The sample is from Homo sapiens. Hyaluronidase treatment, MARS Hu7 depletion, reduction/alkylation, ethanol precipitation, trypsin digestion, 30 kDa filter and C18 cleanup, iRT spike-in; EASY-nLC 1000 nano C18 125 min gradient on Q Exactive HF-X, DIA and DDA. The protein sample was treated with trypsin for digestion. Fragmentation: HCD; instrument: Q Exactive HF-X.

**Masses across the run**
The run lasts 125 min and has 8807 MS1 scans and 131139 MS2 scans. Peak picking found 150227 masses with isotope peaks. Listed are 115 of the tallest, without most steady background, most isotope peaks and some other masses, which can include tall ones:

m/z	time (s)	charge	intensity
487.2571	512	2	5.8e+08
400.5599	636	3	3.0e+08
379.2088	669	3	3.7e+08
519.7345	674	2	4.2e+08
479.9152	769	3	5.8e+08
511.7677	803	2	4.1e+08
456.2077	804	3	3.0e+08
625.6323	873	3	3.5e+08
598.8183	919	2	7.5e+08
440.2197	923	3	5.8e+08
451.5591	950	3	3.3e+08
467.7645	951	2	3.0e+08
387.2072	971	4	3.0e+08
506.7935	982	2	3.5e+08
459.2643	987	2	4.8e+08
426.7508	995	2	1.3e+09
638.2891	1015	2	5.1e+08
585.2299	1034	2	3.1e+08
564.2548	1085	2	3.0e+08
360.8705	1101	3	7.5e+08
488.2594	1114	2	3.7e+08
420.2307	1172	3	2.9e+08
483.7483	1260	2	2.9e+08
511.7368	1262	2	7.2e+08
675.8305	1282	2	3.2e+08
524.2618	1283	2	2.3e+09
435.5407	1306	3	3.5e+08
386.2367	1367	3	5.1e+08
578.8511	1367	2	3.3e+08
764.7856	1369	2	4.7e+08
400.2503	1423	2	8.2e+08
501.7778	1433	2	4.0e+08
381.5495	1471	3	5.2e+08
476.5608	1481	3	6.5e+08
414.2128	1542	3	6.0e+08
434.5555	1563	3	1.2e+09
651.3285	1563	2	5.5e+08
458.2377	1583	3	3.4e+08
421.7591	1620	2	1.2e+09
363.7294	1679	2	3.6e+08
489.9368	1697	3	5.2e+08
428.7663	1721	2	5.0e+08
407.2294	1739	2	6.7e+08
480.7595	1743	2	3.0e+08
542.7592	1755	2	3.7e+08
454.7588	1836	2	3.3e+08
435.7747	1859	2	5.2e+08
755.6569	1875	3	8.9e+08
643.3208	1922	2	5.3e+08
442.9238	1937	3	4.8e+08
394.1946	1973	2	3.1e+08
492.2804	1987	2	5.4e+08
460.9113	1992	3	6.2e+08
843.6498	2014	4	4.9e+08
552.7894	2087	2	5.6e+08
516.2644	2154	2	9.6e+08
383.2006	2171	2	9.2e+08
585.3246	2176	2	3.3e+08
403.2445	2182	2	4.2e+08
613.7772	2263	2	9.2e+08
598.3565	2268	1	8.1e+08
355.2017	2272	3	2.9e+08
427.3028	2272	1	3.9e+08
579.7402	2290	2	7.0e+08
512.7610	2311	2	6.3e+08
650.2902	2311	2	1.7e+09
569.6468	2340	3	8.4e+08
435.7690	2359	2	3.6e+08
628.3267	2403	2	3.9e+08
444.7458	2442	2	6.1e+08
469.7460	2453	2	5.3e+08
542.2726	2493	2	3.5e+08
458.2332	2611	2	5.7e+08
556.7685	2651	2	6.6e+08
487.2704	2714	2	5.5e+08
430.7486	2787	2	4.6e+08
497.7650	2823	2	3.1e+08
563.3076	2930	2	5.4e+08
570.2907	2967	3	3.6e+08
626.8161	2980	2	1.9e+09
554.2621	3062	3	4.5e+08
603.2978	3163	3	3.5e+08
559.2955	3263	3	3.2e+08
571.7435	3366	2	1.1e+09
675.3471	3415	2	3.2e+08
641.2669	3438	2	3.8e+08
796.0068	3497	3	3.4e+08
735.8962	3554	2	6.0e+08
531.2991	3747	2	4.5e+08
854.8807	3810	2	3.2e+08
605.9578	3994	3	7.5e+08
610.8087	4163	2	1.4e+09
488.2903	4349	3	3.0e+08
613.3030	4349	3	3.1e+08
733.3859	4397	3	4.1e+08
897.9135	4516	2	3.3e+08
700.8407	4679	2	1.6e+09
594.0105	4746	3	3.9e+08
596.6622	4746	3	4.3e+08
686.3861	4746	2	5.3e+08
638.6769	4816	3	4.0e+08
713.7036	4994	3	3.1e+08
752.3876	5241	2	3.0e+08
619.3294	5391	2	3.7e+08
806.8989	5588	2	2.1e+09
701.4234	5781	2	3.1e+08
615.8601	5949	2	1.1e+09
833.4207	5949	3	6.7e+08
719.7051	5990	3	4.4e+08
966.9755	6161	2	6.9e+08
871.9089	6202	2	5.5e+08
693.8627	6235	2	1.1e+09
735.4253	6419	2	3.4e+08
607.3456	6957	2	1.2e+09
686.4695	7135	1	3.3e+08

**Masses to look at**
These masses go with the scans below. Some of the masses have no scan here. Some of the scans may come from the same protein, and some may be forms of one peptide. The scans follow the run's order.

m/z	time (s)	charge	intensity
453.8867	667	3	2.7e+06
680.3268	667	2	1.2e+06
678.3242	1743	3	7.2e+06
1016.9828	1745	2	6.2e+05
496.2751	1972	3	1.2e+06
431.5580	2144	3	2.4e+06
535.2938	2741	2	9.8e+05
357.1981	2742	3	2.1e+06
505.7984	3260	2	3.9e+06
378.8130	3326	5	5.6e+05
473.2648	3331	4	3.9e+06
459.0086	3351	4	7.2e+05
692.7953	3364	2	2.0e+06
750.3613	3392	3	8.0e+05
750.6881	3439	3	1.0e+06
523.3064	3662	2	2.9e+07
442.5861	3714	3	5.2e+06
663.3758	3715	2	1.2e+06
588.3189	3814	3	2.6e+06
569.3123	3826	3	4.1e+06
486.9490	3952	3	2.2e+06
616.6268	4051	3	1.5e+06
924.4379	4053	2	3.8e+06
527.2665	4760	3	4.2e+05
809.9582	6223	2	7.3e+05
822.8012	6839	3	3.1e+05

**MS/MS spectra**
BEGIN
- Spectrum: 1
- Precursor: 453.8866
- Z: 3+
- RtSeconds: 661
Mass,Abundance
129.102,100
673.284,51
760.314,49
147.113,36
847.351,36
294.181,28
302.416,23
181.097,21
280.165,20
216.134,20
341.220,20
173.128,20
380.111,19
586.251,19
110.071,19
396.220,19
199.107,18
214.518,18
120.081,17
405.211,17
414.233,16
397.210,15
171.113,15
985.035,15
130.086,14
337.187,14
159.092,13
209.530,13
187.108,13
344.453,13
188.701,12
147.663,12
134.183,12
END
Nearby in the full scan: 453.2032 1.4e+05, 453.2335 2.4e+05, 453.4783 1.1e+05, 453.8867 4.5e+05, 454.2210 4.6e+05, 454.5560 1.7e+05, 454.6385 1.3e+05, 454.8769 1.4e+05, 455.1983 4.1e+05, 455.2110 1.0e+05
Peak annotations:
mz,ion
120.08,immonium F
129.10,y1-H2O
130.09,y1-NH3
147.11,y1
187.11,internal VS
199.11,b2-NH3
216.13,b2
294.18,y2
380.11,internal SM[Dioxidation]E
396.22,b4-H2O
397.21,b4-NH3
405.21,y3-H2O
414.23,b4
586.25,y4
673.28,y5
760.31,y6
847.35,y7
ID: SKPTVSSSM[Dioxidation]EFK (probable, 90%)

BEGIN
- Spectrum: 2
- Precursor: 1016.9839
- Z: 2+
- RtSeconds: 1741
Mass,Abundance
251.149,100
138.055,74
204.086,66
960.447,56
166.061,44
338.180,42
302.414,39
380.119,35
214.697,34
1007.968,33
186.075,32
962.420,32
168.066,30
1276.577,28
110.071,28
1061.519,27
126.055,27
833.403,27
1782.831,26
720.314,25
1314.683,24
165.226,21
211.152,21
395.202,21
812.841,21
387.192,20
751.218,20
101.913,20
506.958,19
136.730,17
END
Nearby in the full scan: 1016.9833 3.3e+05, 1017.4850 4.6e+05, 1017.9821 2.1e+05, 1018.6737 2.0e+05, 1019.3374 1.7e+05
Peak annotations:
mz,ion
110.07,immonium H
251.15,b2
338.18,b3
387.19,y3-NH3
395.20,b4
720.31,y6
833.40,y7
960.45,y17^2
1007.97,precursor-H2O^2
1061.52,y9
1276.58,y11
1782.83,y16
ID: IHSGSFQSQVELSNDQEK (probable, 90%)

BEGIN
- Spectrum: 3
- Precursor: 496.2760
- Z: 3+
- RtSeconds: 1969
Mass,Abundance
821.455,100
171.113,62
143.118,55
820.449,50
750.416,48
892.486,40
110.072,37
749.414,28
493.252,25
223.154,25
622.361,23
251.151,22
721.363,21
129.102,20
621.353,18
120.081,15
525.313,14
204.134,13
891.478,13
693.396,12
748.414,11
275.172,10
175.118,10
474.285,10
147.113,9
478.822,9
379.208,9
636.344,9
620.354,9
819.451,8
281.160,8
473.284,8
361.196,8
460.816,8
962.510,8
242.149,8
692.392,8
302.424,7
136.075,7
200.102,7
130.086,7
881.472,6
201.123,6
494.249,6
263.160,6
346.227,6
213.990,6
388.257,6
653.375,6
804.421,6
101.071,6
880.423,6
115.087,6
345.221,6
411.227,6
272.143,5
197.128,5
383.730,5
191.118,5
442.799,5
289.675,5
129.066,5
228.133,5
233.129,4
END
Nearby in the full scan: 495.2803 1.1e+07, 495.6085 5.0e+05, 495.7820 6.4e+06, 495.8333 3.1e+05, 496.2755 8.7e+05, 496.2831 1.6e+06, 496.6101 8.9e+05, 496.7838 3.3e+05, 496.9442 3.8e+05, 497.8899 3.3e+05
Peak annotations:
mz,ion
101.07,immonium Q
110.07,immonium H
129.10,y1-H2O
130.09,y1-NH3
147.11,y1
204.13,y2
223.15,a2
251.15,b2
263.16,y5^2
275.17,y3
361.20,b3-H2O
379.21,b3
383.73,y7^2
388.26,y4
493.25,b4
525.31,y5
636.34,y6-NH3
653.38,y6
721.36,b6
881.47,y8
962.51,b8
ID: HIQNIDIQHLAGK (secure, 99%)
Looks chimeric with: VAAGAFQGLR [z=2] - b2 171.11, y1 175.12, b3 242.15, y4 473.28, y5 620.35, y7 748.41, y8 819.45

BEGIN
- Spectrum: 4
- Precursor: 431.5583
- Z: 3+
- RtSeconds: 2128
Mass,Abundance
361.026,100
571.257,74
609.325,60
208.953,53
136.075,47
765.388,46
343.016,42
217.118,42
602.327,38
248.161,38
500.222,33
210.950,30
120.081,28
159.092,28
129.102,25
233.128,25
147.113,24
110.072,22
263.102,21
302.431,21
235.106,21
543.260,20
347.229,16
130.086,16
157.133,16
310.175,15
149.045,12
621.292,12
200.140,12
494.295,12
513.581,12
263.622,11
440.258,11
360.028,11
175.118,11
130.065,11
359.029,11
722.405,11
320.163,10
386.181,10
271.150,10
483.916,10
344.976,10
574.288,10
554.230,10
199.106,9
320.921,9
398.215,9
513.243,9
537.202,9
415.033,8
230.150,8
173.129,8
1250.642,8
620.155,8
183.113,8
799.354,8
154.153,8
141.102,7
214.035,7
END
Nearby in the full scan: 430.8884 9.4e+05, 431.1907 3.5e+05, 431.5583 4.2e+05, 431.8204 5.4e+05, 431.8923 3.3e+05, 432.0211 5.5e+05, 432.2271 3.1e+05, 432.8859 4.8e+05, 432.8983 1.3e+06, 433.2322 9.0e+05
Peak annotations:
mz,ion
120.08,immonium F
129.10,y1-H2O
130.09,y1-NH3
147.11,y1
230.15,y2-H2O
248.16,y2
271.15,b2
347.23,y3
386.18,b3
494.30,y4
500.22,b4
543.26,a5
554.23,b5-NH3
571.26,b5
609.33,y5
722.41,y6
799.35,b7
ID: NRN[Deamidated]NALDFVTK (favoured, 80%); alternatively NRNN[Deamidated]ALDFVTK (outside chance, 10%); alternatively N[Deamidated]RNNALDFVTK (outside chance, 5%)
The site of the modification is ambiguous.

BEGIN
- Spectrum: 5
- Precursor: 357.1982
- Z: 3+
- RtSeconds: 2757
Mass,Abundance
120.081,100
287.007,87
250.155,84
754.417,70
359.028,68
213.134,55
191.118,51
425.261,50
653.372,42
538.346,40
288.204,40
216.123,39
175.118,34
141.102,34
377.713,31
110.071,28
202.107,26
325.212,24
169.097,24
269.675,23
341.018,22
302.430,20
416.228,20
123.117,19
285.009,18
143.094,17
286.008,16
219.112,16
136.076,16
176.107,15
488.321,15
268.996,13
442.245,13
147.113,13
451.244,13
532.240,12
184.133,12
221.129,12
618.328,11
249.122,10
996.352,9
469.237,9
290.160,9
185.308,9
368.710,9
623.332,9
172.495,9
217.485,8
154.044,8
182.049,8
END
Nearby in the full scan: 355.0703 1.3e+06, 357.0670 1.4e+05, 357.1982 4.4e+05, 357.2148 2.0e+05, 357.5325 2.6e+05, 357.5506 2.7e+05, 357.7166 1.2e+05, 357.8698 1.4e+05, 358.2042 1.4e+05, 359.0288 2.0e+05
Peak annotations:
mz,ion
110.07,immonium H
120.08,immonium F
141.10,a2
169.10,b2
175.12,y1
191.12,internal AF-CO
213.13,y3^2
219.11,internal AF
221.13,internal FT-CO
249.12,internal FT
269.68,y4^2
288.20,y2
368.71,y6-H2O^2
377.71,y6^2
425.26,y3
442.25,y7-H2O^2
451.24,y7^2
532.24,b5
538.35,y4
653.37,y5
754.42,y6
ID: PAFTDLHLR (secure, 99%)

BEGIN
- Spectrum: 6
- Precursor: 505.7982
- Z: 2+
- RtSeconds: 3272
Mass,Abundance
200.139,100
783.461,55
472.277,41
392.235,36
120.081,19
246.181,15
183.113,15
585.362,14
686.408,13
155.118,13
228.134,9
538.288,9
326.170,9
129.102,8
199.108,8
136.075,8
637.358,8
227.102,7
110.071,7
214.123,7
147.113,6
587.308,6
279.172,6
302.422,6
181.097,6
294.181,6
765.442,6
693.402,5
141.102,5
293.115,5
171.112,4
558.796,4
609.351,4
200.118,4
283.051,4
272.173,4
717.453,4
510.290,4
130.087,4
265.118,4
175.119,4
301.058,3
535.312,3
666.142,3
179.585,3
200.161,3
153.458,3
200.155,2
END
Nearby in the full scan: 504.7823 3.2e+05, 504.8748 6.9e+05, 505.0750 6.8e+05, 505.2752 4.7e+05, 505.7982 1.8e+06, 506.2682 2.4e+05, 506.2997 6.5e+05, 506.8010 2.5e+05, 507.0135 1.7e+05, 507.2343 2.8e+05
Peak annotations:
mz,ion
129.10,y1-H2O
130.09,y1-NH3
147.11,y1
171.11,internal PT-CO
181.10,internal PT-H2O
199.11,internal PT
200.14,a2
227.10,internal PE
228.13,b2
246.18,y2
326.17,internal PEV
392.24,y7^2
472.28,y4
538.29,internal PTLPE
585.36,y5
637.36,internal PTLPEV
686.41,y6
765.44,y7-H2O
783.46,y7
ID: NLPTLPEVK (secure, 99%)

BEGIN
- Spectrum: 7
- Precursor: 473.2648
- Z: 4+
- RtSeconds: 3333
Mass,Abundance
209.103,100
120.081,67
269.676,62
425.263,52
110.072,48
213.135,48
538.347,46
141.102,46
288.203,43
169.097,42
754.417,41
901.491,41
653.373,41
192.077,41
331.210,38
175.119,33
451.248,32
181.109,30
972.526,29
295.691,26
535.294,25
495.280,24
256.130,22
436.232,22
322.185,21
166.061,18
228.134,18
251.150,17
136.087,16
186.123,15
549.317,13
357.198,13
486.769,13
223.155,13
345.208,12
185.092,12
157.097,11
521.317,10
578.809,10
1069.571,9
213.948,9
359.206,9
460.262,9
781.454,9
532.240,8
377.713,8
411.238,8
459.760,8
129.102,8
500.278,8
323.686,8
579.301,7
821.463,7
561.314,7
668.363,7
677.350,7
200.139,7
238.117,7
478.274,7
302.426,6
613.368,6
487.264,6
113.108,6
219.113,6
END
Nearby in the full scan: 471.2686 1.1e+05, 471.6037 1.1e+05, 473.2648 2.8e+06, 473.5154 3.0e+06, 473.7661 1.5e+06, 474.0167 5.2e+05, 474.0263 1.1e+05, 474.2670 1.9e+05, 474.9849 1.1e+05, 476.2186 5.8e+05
Relative to scan 5, the neutral mass is about 820.46 Da heavier. Recurring here: that scan's y3, y3^2, y4, y4^2, y5, y6, y6^2 and y7^2.
Peak annotations:
mz,ion
110.07,immonium H
120.08,immonium F
141.10,internal PA-CO
157.10,internal SP-CO
169.10,internal PA
175.12,y1
181.11,a2
185.09,internal SP
200.14,internal LN-CO
209.10,b2
213.14,y3^2
219.11,internal AF
223.16,internal HL-CO
228.13,internal LN
238.12,internal SPA-H2O
251.15,internal HL
256.13,internal SPA
269.68,y4^2
288.20,y2
322.19,b3
357.20,y9^3
359.21,b6-NH3^2
377.71,y6^2
411.24,b7^2
425.26,y3
436.23,b4
451.25,y7^2
459.76,b8^2
460.26,b8^2+i
478.27,internal HLNI
486.77,y8^2
495.28,b9^2
521.32,y4-NH3
532.24,internal PAFTD
535.29,y9^2
538.35,y4
549.32,b5
561.31,y14^3
578.81,y10^2
653.37,y5
754.42,y6
821.46,b7
901.49,y7
972.53,y8
1069.57,y9
ID: AHLNIK[Carbamidomethyl]SPAFTDLHLR (probable, 90%)

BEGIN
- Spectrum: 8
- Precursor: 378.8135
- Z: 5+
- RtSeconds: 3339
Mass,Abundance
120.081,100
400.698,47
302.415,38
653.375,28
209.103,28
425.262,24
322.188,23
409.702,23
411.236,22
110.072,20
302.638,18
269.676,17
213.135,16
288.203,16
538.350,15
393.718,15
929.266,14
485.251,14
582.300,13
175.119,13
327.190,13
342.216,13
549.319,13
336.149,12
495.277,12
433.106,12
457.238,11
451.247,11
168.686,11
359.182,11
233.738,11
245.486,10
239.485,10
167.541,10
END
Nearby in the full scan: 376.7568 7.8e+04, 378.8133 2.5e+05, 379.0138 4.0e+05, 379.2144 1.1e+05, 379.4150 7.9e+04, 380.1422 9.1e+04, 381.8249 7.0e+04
The same neutral mass as scan 7, at another charge and at about the same time. Shared peaks include that scan's y1, y2, y3, y3^2, y4, y4^2, y5 and y7^2.
Peak annotations:
mz,ion
110.07,immonium H
120.08,immonium F
175.12,y1
209.10,b2
213.14,y3^2
245.49,b6^3
269.68,y4^2
288.20,y2
322.19,b3
327.19,y5^2
411.24,b7^2
425.26,y3
451.25,y7^2
495.28,b9^2
538.35,y4
549.32,b5
653.38,y5
ID: AHLNIK[Carbamidomethyl]SPAFTDLHLR (probable, 85%); alternatively other (outside chance, 15%)

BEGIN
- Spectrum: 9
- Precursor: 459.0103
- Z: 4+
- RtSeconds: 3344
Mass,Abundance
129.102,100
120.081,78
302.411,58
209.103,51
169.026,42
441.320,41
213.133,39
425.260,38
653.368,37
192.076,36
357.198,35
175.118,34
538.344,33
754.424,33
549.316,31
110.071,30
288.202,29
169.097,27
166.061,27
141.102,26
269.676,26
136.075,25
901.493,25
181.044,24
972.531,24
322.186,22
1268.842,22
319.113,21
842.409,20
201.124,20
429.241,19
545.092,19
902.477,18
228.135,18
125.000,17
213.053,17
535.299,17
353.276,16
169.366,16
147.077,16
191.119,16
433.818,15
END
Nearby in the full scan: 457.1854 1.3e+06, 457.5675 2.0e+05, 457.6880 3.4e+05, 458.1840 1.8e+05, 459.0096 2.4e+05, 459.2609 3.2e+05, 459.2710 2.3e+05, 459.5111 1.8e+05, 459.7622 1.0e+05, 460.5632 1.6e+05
Relative to scan 7, this peptide measures about 57.02 Da lighter. The peaks in common include that scan's y4, y4^2, y5, y6, y7, y8, y9^2 and y9^3.
Peak annotations:
mz,ion
110.07,immonium H
120.08,immonium F
141.10,internal PA-CO
169.10,internal PA
175.12,y1
209.10,b2
213.13,y3^2
228.14,internal LN
269.68,y4^2
288.20,y2
322.19,b3
357.20,y9^3
425.26,y3
535.30,y9^2
538.34,y4
549.32,b5
653.37,y5
754.42,y6
901.49,y7
972.53,y8
ID: AHLNIKSPAFTDLHLR (secure, 99%)

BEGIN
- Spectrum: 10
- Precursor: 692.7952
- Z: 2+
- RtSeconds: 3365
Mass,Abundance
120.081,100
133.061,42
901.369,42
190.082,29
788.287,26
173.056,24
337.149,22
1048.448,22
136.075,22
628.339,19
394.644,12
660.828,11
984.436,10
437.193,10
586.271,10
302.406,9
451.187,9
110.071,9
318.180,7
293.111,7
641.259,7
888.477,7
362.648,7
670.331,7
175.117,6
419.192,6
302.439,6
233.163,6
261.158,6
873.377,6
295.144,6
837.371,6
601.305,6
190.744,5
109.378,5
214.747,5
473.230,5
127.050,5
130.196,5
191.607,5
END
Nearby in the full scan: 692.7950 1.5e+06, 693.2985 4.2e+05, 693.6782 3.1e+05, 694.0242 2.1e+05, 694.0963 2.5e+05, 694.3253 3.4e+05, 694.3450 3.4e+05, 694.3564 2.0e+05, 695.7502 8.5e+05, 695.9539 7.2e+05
Peak annotations:
mz,ion
110.07,immonium H
120.08,immonium F
133.06,y1
173.06,y2-NH3
190.08,y2
233.16,internal LF-CO
261.16,internal LF
295.14,internal FF
337.15,y3
394.64,b7^2
451.19,b8^2
641.26,b6
788.29,b7
837.37,b8-CH4SO
873.38,y7
901.37,b8
984.44,b9-CH4SO
1048.45,b9
ID: TEHGSEM[Oxidation]LFFGN (secure, 99%)

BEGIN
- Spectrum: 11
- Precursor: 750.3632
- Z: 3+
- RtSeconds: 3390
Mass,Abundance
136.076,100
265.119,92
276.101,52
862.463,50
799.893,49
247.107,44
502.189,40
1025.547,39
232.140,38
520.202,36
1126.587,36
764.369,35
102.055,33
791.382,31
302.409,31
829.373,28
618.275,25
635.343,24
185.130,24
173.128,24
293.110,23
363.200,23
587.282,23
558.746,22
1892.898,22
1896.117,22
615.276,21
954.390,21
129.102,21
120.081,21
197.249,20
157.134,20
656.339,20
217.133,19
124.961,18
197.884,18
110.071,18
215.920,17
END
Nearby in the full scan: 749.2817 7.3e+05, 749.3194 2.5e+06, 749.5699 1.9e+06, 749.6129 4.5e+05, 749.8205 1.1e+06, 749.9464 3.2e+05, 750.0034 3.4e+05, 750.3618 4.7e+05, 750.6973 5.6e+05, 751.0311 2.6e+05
Peak annotations:
mz,ion
102.06,a1
136.08,immonium Y
157.13,internal IA-CO
185.13,internal IA
265.12,a2
293.11,b2
363.20,y3
520.20,b5-H2O
635.34,y5
656.34,y11^2
764.37,y13^2
791.38,y14-NH3^2
799.89,y14^2
862.46,y7
1025.55,y8
1126.59,y9
ID: EYSGTIASEANTYLNSK[Carbamidomethyl]STR (uncertain, 40%); alternatively other (uncertain, 60%)

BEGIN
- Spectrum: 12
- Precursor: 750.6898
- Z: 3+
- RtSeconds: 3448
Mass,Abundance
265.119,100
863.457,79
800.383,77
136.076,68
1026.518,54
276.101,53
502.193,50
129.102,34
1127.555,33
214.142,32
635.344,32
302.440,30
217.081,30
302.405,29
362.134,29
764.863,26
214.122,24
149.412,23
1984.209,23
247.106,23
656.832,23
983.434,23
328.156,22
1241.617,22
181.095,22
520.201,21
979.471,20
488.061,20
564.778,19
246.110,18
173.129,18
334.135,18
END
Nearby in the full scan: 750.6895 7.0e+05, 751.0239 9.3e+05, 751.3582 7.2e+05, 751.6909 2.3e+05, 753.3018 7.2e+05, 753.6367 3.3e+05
Peak annotations:
mz,ion
136.08,immonium Y
217.08,internal SE
246.11,internal SGT
265.12,a2
362.13,b3-H2O
520.20,b5-H2O
656.83,y11^2
764.86,y13^2
800.38,y14^2
863.46,y7
979.47,y18^2
1026.52,y8
1127.56,y9
1241.62,y10
ID: EYSGTIASEANTYLNSK[Carboxymethyl]STR (outside chance, 35%); alternatively other (favoured, 65%)

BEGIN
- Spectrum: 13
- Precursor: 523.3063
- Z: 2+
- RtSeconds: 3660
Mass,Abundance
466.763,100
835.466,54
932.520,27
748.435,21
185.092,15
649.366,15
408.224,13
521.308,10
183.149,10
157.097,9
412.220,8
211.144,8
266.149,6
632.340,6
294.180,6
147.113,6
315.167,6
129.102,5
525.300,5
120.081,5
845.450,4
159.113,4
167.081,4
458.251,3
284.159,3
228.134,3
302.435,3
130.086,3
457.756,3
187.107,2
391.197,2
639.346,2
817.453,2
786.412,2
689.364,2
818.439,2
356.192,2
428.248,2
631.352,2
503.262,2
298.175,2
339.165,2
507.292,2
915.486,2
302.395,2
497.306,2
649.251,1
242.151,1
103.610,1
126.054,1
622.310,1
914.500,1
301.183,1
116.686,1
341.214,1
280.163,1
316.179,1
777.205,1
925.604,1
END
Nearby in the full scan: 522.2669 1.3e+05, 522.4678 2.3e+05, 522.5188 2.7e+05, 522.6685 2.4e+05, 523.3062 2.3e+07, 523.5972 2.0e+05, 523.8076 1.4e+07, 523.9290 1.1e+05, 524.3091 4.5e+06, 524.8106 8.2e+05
Peak annotations:
mz,ion
120.08,immonium F
129.10,y1-H2O
130.09,y1-NH3
147.11,y1
157.10,internal PS-CO
159.11,internal SV-CO
167.08,internal PS-H2O
183.15,a2
185.09,internal PS
187.11,internal SV
211.14,b2
228.13,internal VQ
242.15,internal QI
266.15,internal PSV-H2O
280.16,b3-H2O
284.16,internal PSV
294.18,y2
298.18,b3
315.17,internal SVQ
356.19,internal QIN
391.20,y3-NH3
408.22,y3
412.22,internal PSVQ
428.25,internal SVQI
457.76,y8-H2O^2
458.25,y8-NH3^2
466.76,y8^2
497.31,a5
503.26,internal QINF
507.29,b5-H2O
521.31,y4
525.30,b5
632.34,y5-NH3
639.35,internal PSVQIN
649.37,y5
748.44,y6
817.45,y7-H2O
818.44,y7-NH3
835.47,y7
914.50,y8-H2O
915.49,y8-NH3
932.52,y8
ID: IPSVQINFK (secure, 99%)

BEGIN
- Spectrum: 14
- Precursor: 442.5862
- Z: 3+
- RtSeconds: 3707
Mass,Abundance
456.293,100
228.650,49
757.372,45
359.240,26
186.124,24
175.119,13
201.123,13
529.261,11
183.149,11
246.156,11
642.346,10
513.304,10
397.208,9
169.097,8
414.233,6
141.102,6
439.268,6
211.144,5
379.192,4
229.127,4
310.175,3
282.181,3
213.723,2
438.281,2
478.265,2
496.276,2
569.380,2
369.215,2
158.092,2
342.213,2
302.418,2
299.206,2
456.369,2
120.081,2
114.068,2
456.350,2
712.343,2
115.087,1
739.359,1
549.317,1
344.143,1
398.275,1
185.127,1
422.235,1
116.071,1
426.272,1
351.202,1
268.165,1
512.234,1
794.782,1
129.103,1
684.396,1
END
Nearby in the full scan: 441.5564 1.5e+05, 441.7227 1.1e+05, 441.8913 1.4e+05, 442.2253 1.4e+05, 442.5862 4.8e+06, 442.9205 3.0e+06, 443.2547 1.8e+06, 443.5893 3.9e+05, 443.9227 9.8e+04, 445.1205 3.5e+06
Peak annotations:
mz,ion
158.09,y1-NH3
175.12,y1
183.15,internal IP-CO
185.13,internal LA
201.12,a2
211.14,internal IP
228.65,y4^2
229.13,y2-NH3
246.16,y2
282.18,internal PLA
299.21,internal LK[Carbamidomethyl]
342.21,y3-NH3
344.14,internal VED
359.24,y3
379.19,b6^2
397.21,b3-NH3
398.28,internal LK[Carbamidomethyl]V
414.23,b3
438.28,y4-H2O
439.27,y4-NH3
456.29,y4
496.28,b4-NH3
513.30,b4
529.26,internal K[Carbamidomethyl]VED
549.32,y9^2
569.38,y5
642.35,b5
739.36,b6-H2O
757.37,b6
ID: DLK[Carbamidomethyl]VEDIPLAR (favoured, 70%); alternatively [Carbamidomethyl]-DLKVEDIPLAR (outside chance, 5%); alternatively other (outside chance, 25%)
The site of the modification is ambiguous.

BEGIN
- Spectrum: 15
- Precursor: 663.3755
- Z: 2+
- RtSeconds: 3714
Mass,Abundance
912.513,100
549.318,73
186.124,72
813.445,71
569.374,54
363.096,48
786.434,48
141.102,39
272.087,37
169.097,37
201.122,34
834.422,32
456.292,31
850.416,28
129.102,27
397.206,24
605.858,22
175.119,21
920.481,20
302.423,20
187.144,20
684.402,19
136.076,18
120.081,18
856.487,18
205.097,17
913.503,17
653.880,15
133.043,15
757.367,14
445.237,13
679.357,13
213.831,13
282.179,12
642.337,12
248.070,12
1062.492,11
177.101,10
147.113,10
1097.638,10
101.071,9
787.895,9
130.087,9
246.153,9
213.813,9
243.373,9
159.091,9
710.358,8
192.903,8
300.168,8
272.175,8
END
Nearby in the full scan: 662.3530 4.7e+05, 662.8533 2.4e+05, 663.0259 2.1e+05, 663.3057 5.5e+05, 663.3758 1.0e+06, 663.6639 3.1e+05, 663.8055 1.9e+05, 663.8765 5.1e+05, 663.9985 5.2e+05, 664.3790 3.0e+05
Peak annotations:
mz,ion
175.12,y1
201.12,a2
246.15,y2
282.18,internal PLA
397.21,b3-NH3
456.29,y4
549.32,y9^2
569.37,y5
605.86,y10^2
642.34,b5
684.40,y6
757.37,b6
813.45,y7
912.51,y8
1097.64,y9
ID: DLK[Carbamidomethyl]VEDIPLAR (favoured, 75%); alternatively other (outside chance, 25%)

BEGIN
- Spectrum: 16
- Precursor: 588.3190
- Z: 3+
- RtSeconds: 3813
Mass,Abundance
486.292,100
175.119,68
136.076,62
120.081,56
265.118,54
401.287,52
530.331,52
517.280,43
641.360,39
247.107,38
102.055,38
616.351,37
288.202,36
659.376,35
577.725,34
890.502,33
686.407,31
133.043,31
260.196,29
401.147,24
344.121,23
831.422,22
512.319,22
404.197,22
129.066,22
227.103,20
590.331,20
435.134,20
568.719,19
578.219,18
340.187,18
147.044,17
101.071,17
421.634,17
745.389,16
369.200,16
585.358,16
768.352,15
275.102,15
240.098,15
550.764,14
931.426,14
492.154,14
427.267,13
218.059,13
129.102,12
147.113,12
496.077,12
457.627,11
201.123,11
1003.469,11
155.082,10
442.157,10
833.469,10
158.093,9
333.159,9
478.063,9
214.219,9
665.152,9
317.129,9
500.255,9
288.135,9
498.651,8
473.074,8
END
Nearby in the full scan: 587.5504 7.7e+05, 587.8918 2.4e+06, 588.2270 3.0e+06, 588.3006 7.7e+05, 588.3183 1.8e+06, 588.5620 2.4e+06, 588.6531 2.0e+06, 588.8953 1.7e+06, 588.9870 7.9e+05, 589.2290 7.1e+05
Peak annotations:
mz,ion
101.07,immonium Q
102.06,immonium E
120.08,immonium F
129.10,y1-H2O
147.11,y1
260.20,y2
333.16,b2
340.19,internal PEI
404.20,b3
486.29,y4
500.26,b4-NH3
517.28,b4
585.36,y5
616.35,b5
686.41,y6
745.39,b6
833.47,y7
890.50,y8
ID: M[Oxidation]K[Carbamidomethyl]ALVEQGFTVPEIK (uncertain, 60%); alternatively [Carbamidomethyl]-M[Oxidation]KALVEQGFTVPEIK (outside chance, 15%); alternatively other (outside chance, 25%)
The site of the modification is ambiguous.

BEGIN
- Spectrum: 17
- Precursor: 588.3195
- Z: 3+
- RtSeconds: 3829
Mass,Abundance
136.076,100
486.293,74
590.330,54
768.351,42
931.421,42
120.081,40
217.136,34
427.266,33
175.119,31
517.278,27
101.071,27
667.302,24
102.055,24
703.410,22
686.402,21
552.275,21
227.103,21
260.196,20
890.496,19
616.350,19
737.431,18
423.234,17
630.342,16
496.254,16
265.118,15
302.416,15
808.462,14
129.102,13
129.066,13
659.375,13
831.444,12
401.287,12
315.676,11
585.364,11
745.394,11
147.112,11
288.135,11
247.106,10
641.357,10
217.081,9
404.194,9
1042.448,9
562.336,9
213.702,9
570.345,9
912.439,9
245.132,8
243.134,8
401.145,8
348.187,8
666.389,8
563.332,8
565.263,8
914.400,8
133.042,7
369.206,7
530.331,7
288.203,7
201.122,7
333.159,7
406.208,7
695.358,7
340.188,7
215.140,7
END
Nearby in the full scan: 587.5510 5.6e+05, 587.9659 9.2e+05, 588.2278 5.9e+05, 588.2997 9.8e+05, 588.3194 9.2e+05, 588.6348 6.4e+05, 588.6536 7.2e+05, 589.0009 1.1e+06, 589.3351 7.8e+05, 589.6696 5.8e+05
Peak annotations:
mz,ion
101.07,immonium Q
102.06,immonium E
120.08,immonium F
129.10,y1-H2O
147.11,y1
260.20,y2
333.16,b2
340.19,internal PEI
404.19,b3
486.29,y4
517.28,b4
585.36,y5
616.35,b5
686.40,y6
745.39,b6
808.46,y14^2
890.50,y8
ID: M[Oxidation]K[Carbamidomethyl]ALVEQGFTVPEIK (favoured, 70%); alternatively [Carbamidomethyl]-M[Oxidation]KALVEQGFTVPEIK (outside chance, 5%); alternatively other (outside chance, 25%)
The site of the modification is ambiguous.

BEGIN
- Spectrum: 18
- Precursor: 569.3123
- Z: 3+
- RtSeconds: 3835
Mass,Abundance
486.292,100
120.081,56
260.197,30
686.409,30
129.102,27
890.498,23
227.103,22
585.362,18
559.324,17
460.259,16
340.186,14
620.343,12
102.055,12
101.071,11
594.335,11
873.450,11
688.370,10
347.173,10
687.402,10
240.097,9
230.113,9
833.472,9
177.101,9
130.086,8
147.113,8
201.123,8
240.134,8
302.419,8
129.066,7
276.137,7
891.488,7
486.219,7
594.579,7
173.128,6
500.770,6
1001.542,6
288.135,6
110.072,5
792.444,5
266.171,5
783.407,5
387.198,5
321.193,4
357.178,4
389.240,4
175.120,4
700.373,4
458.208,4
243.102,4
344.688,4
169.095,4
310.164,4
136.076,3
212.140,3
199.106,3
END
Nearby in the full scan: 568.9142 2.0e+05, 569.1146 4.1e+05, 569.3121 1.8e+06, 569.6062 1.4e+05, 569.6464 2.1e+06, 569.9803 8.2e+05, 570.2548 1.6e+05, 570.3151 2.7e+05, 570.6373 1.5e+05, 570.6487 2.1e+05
Peak annotations:
mz,ion
101.07,immonium Q
102.06,immonium E
120.08,immonium F
129.10,y1-H2O
130.09,y1-NH3
147.11,y1
173.13,internal TV-CO
199.11,internal PE-CO
201.12,internal TV
212.14,b2-CH4SO
227.10,internal PE
260.20,y2
276.14,b2
340.19,internal PEI
344.69,b6^2
347.17,b3
357.18,internal VEQ
389.24,y3
460.26,b4
486.29,y4
559.32,b5
585.36,y5
686.41,y6
688.37,b6
833.47,y7
873.45,b8
890.50,y8
ID: M[Oxidation]KALVEQGFTVPEIK (secure, 99%)

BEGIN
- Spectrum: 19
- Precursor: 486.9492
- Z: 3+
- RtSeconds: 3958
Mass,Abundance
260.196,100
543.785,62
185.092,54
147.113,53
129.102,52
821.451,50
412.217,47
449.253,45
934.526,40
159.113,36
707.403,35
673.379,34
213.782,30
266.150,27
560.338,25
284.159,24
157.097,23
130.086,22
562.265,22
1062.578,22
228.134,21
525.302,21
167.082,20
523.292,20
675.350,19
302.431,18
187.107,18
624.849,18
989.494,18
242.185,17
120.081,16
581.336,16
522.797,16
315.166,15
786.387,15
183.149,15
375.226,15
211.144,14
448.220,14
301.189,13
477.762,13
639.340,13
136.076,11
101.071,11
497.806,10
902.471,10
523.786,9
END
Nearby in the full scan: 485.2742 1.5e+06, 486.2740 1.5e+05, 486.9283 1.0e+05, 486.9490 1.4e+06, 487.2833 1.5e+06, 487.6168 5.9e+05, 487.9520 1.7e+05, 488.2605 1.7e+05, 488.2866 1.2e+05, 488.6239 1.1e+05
Relative to scan 13, the neutral mass is about 413.23 Da heavier. The peaks in common include scan 13's b2, b5 and y1. Moved by the same mass, divided by the ion's charge: that scan's y2 to 707.40 (y5 here), y3 to 821.45 (y6 here), y4 to 934.53 (y7 here), y5 to 1062.58 (y8 here), y8^2 to 673.38 (y11^2 here).
Peak annotations:
mz,ion
101.07,immonium Q
120.08,immonium F
129.10,y1-H2O
130.09,y1-NH3
147.11,y1
157.10,internal PS-CO
159.11,internal SV-CO
167.08,internal PS-H2O
183.15,a2
185.09,internal PS
187.11,internal SV
211.14,b2
228.13,internal VQ
242.19,y2-H2O
260.20,y2
266.15,internal PSV-H2O
284.16,internal PSV
315.17,internal SVQ
375.23,y3
412.22,internal PSVQ
448.22,internal FK[Carbamidomethyl]D
449.25,y11^3
522.80,y8-H2O^2
523.29,y8-NH3^2
525.30,b5
560.34,y4
562.27,internal NFK[Carbamidomethyl]D
581.34,y9^2
624.85,y10^2
673.38,y11^2
707.40,y5
821.45,y6
934.53,y7
1062.58,y8
ID: IPSVQINFK[Carbamidomethyl]DLK (favoured, 75%); alternatively other (outside chance, 25%)

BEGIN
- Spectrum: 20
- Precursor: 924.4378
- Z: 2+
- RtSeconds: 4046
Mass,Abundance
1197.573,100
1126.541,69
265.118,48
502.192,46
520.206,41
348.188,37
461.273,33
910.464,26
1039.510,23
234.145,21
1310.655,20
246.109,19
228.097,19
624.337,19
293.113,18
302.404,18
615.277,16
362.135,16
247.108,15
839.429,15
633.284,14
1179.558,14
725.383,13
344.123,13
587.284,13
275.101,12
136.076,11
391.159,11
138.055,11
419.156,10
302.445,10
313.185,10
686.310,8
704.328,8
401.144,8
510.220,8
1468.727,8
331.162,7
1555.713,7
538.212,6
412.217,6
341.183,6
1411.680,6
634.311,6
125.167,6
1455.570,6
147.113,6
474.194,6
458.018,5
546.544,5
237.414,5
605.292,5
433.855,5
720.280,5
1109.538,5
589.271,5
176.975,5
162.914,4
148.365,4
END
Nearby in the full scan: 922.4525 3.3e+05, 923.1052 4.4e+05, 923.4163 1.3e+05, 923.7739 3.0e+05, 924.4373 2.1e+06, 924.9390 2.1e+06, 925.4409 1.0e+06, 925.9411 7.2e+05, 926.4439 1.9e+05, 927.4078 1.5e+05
Peak annotations:
mz,ion
136.08,immonium Y
147.11,y1
228.10,internal SGT-H2O
234.15,y2
246.11,internal SGT
265.12,a2
275.10,b2-H2O
293.11,b2
331.16,y3-NH3
348.19,y3
362.14,b3-H2O
419.16,b4-H2O
461.27,y4
510.22,a5
520.21,b5-H2O
538.21,b5
624.34,y5
633.28,b6-H2O
704.33,b7-H2O
725.38,y6
839.43,y7
910.46,y8
1039.51,y9
1126.54,y10
1179.56,y11-H2O
1197.57,y11
1310.66,y12
1468.73,y14
ID: EYSGTIASEANTYLNSK (secure, 99%)

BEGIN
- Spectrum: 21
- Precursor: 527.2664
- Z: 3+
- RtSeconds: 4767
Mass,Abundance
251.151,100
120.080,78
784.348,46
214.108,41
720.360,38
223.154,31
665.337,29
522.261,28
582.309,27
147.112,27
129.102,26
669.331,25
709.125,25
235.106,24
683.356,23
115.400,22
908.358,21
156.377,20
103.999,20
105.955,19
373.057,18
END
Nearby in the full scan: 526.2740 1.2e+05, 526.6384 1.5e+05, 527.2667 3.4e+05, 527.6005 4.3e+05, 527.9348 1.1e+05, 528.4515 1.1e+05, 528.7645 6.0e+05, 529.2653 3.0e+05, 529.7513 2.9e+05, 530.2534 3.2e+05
Peak annotations:
mz,ion
120.08,immonium F
129.10,y1-H2O
147.11,y1
223.15,a2
251.15,b2
522.26,y4
582.31,b5
665.34,y11^2
669.33,y5
683.36,b6
720.36,y6-CH4SO
784.35,y6
ID: HIPSFTIDFVEM[Oxidation]K (secure, 99%)

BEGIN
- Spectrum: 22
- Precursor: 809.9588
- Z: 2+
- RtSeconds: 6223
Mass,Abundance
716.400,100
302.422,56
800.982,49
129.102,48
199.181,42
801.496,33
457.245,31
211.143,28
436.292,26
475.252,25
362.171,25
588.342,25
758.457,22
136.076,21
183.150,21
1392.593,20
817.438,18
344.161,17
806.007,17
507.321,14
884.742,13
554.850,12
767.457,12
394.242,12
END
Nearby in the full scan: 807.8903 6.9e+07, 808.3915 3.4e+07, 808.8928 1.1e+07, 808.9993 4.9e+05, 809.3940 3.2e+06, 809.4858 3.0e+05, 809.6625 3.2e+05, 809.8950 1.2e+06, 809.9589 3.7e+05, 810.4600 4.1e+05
Peak annotations:
mz,ion
136.08,immonium Y
183.15,a2
211.14,b2
344.16,internal PYT-H2O
362.17,internal PYT
436.29,internal PPLK
457.25,b4-H2O
475.25,b4
588.34,b5
716.40,y6
817.44,y7
ID: LPYTIITTPPLKDF (probable, 90%)

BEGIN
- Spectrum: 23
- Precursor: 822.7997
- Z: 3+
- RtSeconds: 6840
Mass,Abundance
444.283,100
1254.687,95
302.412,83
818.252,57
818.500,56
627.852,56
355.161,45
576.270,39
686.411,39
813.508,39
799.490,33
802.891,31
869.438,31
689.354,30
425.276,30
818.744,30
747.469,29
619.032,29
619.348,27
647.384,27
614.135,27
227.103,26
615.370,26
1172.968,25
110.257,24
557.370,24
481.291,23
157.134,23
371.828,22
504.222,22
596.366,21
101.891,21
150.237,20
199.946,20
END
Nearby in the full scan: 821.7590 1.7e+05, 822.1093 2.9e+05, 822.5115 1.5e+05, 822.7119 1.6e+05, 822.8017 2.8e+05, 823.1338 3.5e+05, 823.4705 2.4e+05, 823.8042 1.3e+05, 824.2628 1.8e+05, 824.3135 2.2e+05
Peak annotations:
mz,ion
157.13,a2
227.10,internal PE
355.16,internal PEQ
425.28,internal LPTI
444.28,y4
557.37,y5
576.27,b5
619.35,y11-NH3^2
627.85,y11^2
686.41,y6
689.35,b6
799.49,y7
869.44,b8-H2O
1254.69,y11
ID: IADFELPTIIVPEQTIEIPSIK (probable, 90%)

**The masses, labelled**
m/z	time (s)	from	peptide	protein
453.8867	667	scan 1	SKPTVSSSM[Dioxidation]EFK	APOB
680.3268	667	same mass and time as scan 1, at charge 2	SKPTVSSSM[Dioxidation]EFK	APOB
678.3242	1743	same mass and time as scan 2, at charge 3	IHSGSFQSQVELSNDQEK	APOB
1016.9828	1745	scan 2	IHSGSFQSQVELSNDQEK	APOB
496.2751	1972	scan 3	HIQNIDIQHLAGK	APOB
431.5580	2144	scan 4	NRN[Deamidated]NALDFVTK (site uncertain)	APOB
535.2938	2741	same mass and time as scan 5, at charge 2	PAFTDLHLR	APOB
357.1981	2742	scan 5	PAFTDLHLR	APOB
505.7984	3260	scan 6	NLPTLPEVK	APOB
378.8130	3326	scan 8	AHLNIK[Carbamidomethyl]SPAFTDLHLR	APOB
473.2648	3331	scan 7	AHLNIK[Carbamidomethyl]SPAFTDLHLR	APOB
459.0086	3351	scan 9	AHLNIKSPAFTDLHLR	APOB
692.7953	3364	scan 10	TEHGSEM[Oxidation]LFFGN	APOB
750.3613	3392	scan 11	EYSGTIASEANTYLNSK[Carbamidomethyl]STR (only a guess)	APOB, if the peptide is right
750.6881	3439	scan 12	EYSGTIASEANTYLNSK[Carboxymethyl]STR (only a guess)	APOB, if the peptide is right
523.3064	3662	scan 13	IPSVQINFK	APOB
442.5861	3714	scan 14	DLK[Carbamidomethyl]VEDIPLAR (uncertain)	APOB, if the peptide is right
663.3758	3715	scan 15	DLK[Carbamidomethyl]VEDIPLAR (uncertain)	APOB, if the peptide is right
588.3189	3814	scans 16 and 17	M[Oxidation]K[Carbamidomethyl]ALVEQGFTVPEIK (uncertain)	APOB, if the peptide is right
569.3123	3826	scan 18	M[Oxidation]KALVEQGFTVPEIK	APOB
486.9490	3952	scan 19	IPSVQINFK[Carbamidomethyl]DLK (uncertain)	APOB, if the peptide is right
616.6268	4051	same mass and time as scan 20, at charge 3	EYSGTIASEANTYLNSK	APOB
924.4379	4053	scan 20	EYSGTIASEANTYLNSK	APOB
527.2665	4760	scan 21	HIPSFTIDFVEM[Oxidation]K	APOB
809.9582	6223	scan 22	LPYTIITTPPLKDF	APOB
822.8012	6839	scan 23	IADFELPTIIVPEQTIEIPSIK	APOB

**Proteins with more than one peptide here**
- Scans 1, 2, 3, 4, 5, 6, 7, 8, 9, 10, 13, 18, 20, 21, 22 and 23: 14 peptides of Apolipoprotein B-100 (APOB, P04114). These scans cover residues 2272-2284, 2577-2591, 2626-2634, 2657-2669, 2837-2848, 3137-3150, 3211-3221, 3450-3461, 3508-3524, 3639-3656, 3782-3790, 3847-3868 and 3974-3989 of its 4563 residues. Scans 11, 12, 14, 15, 16, 17 and 19 may belong here too.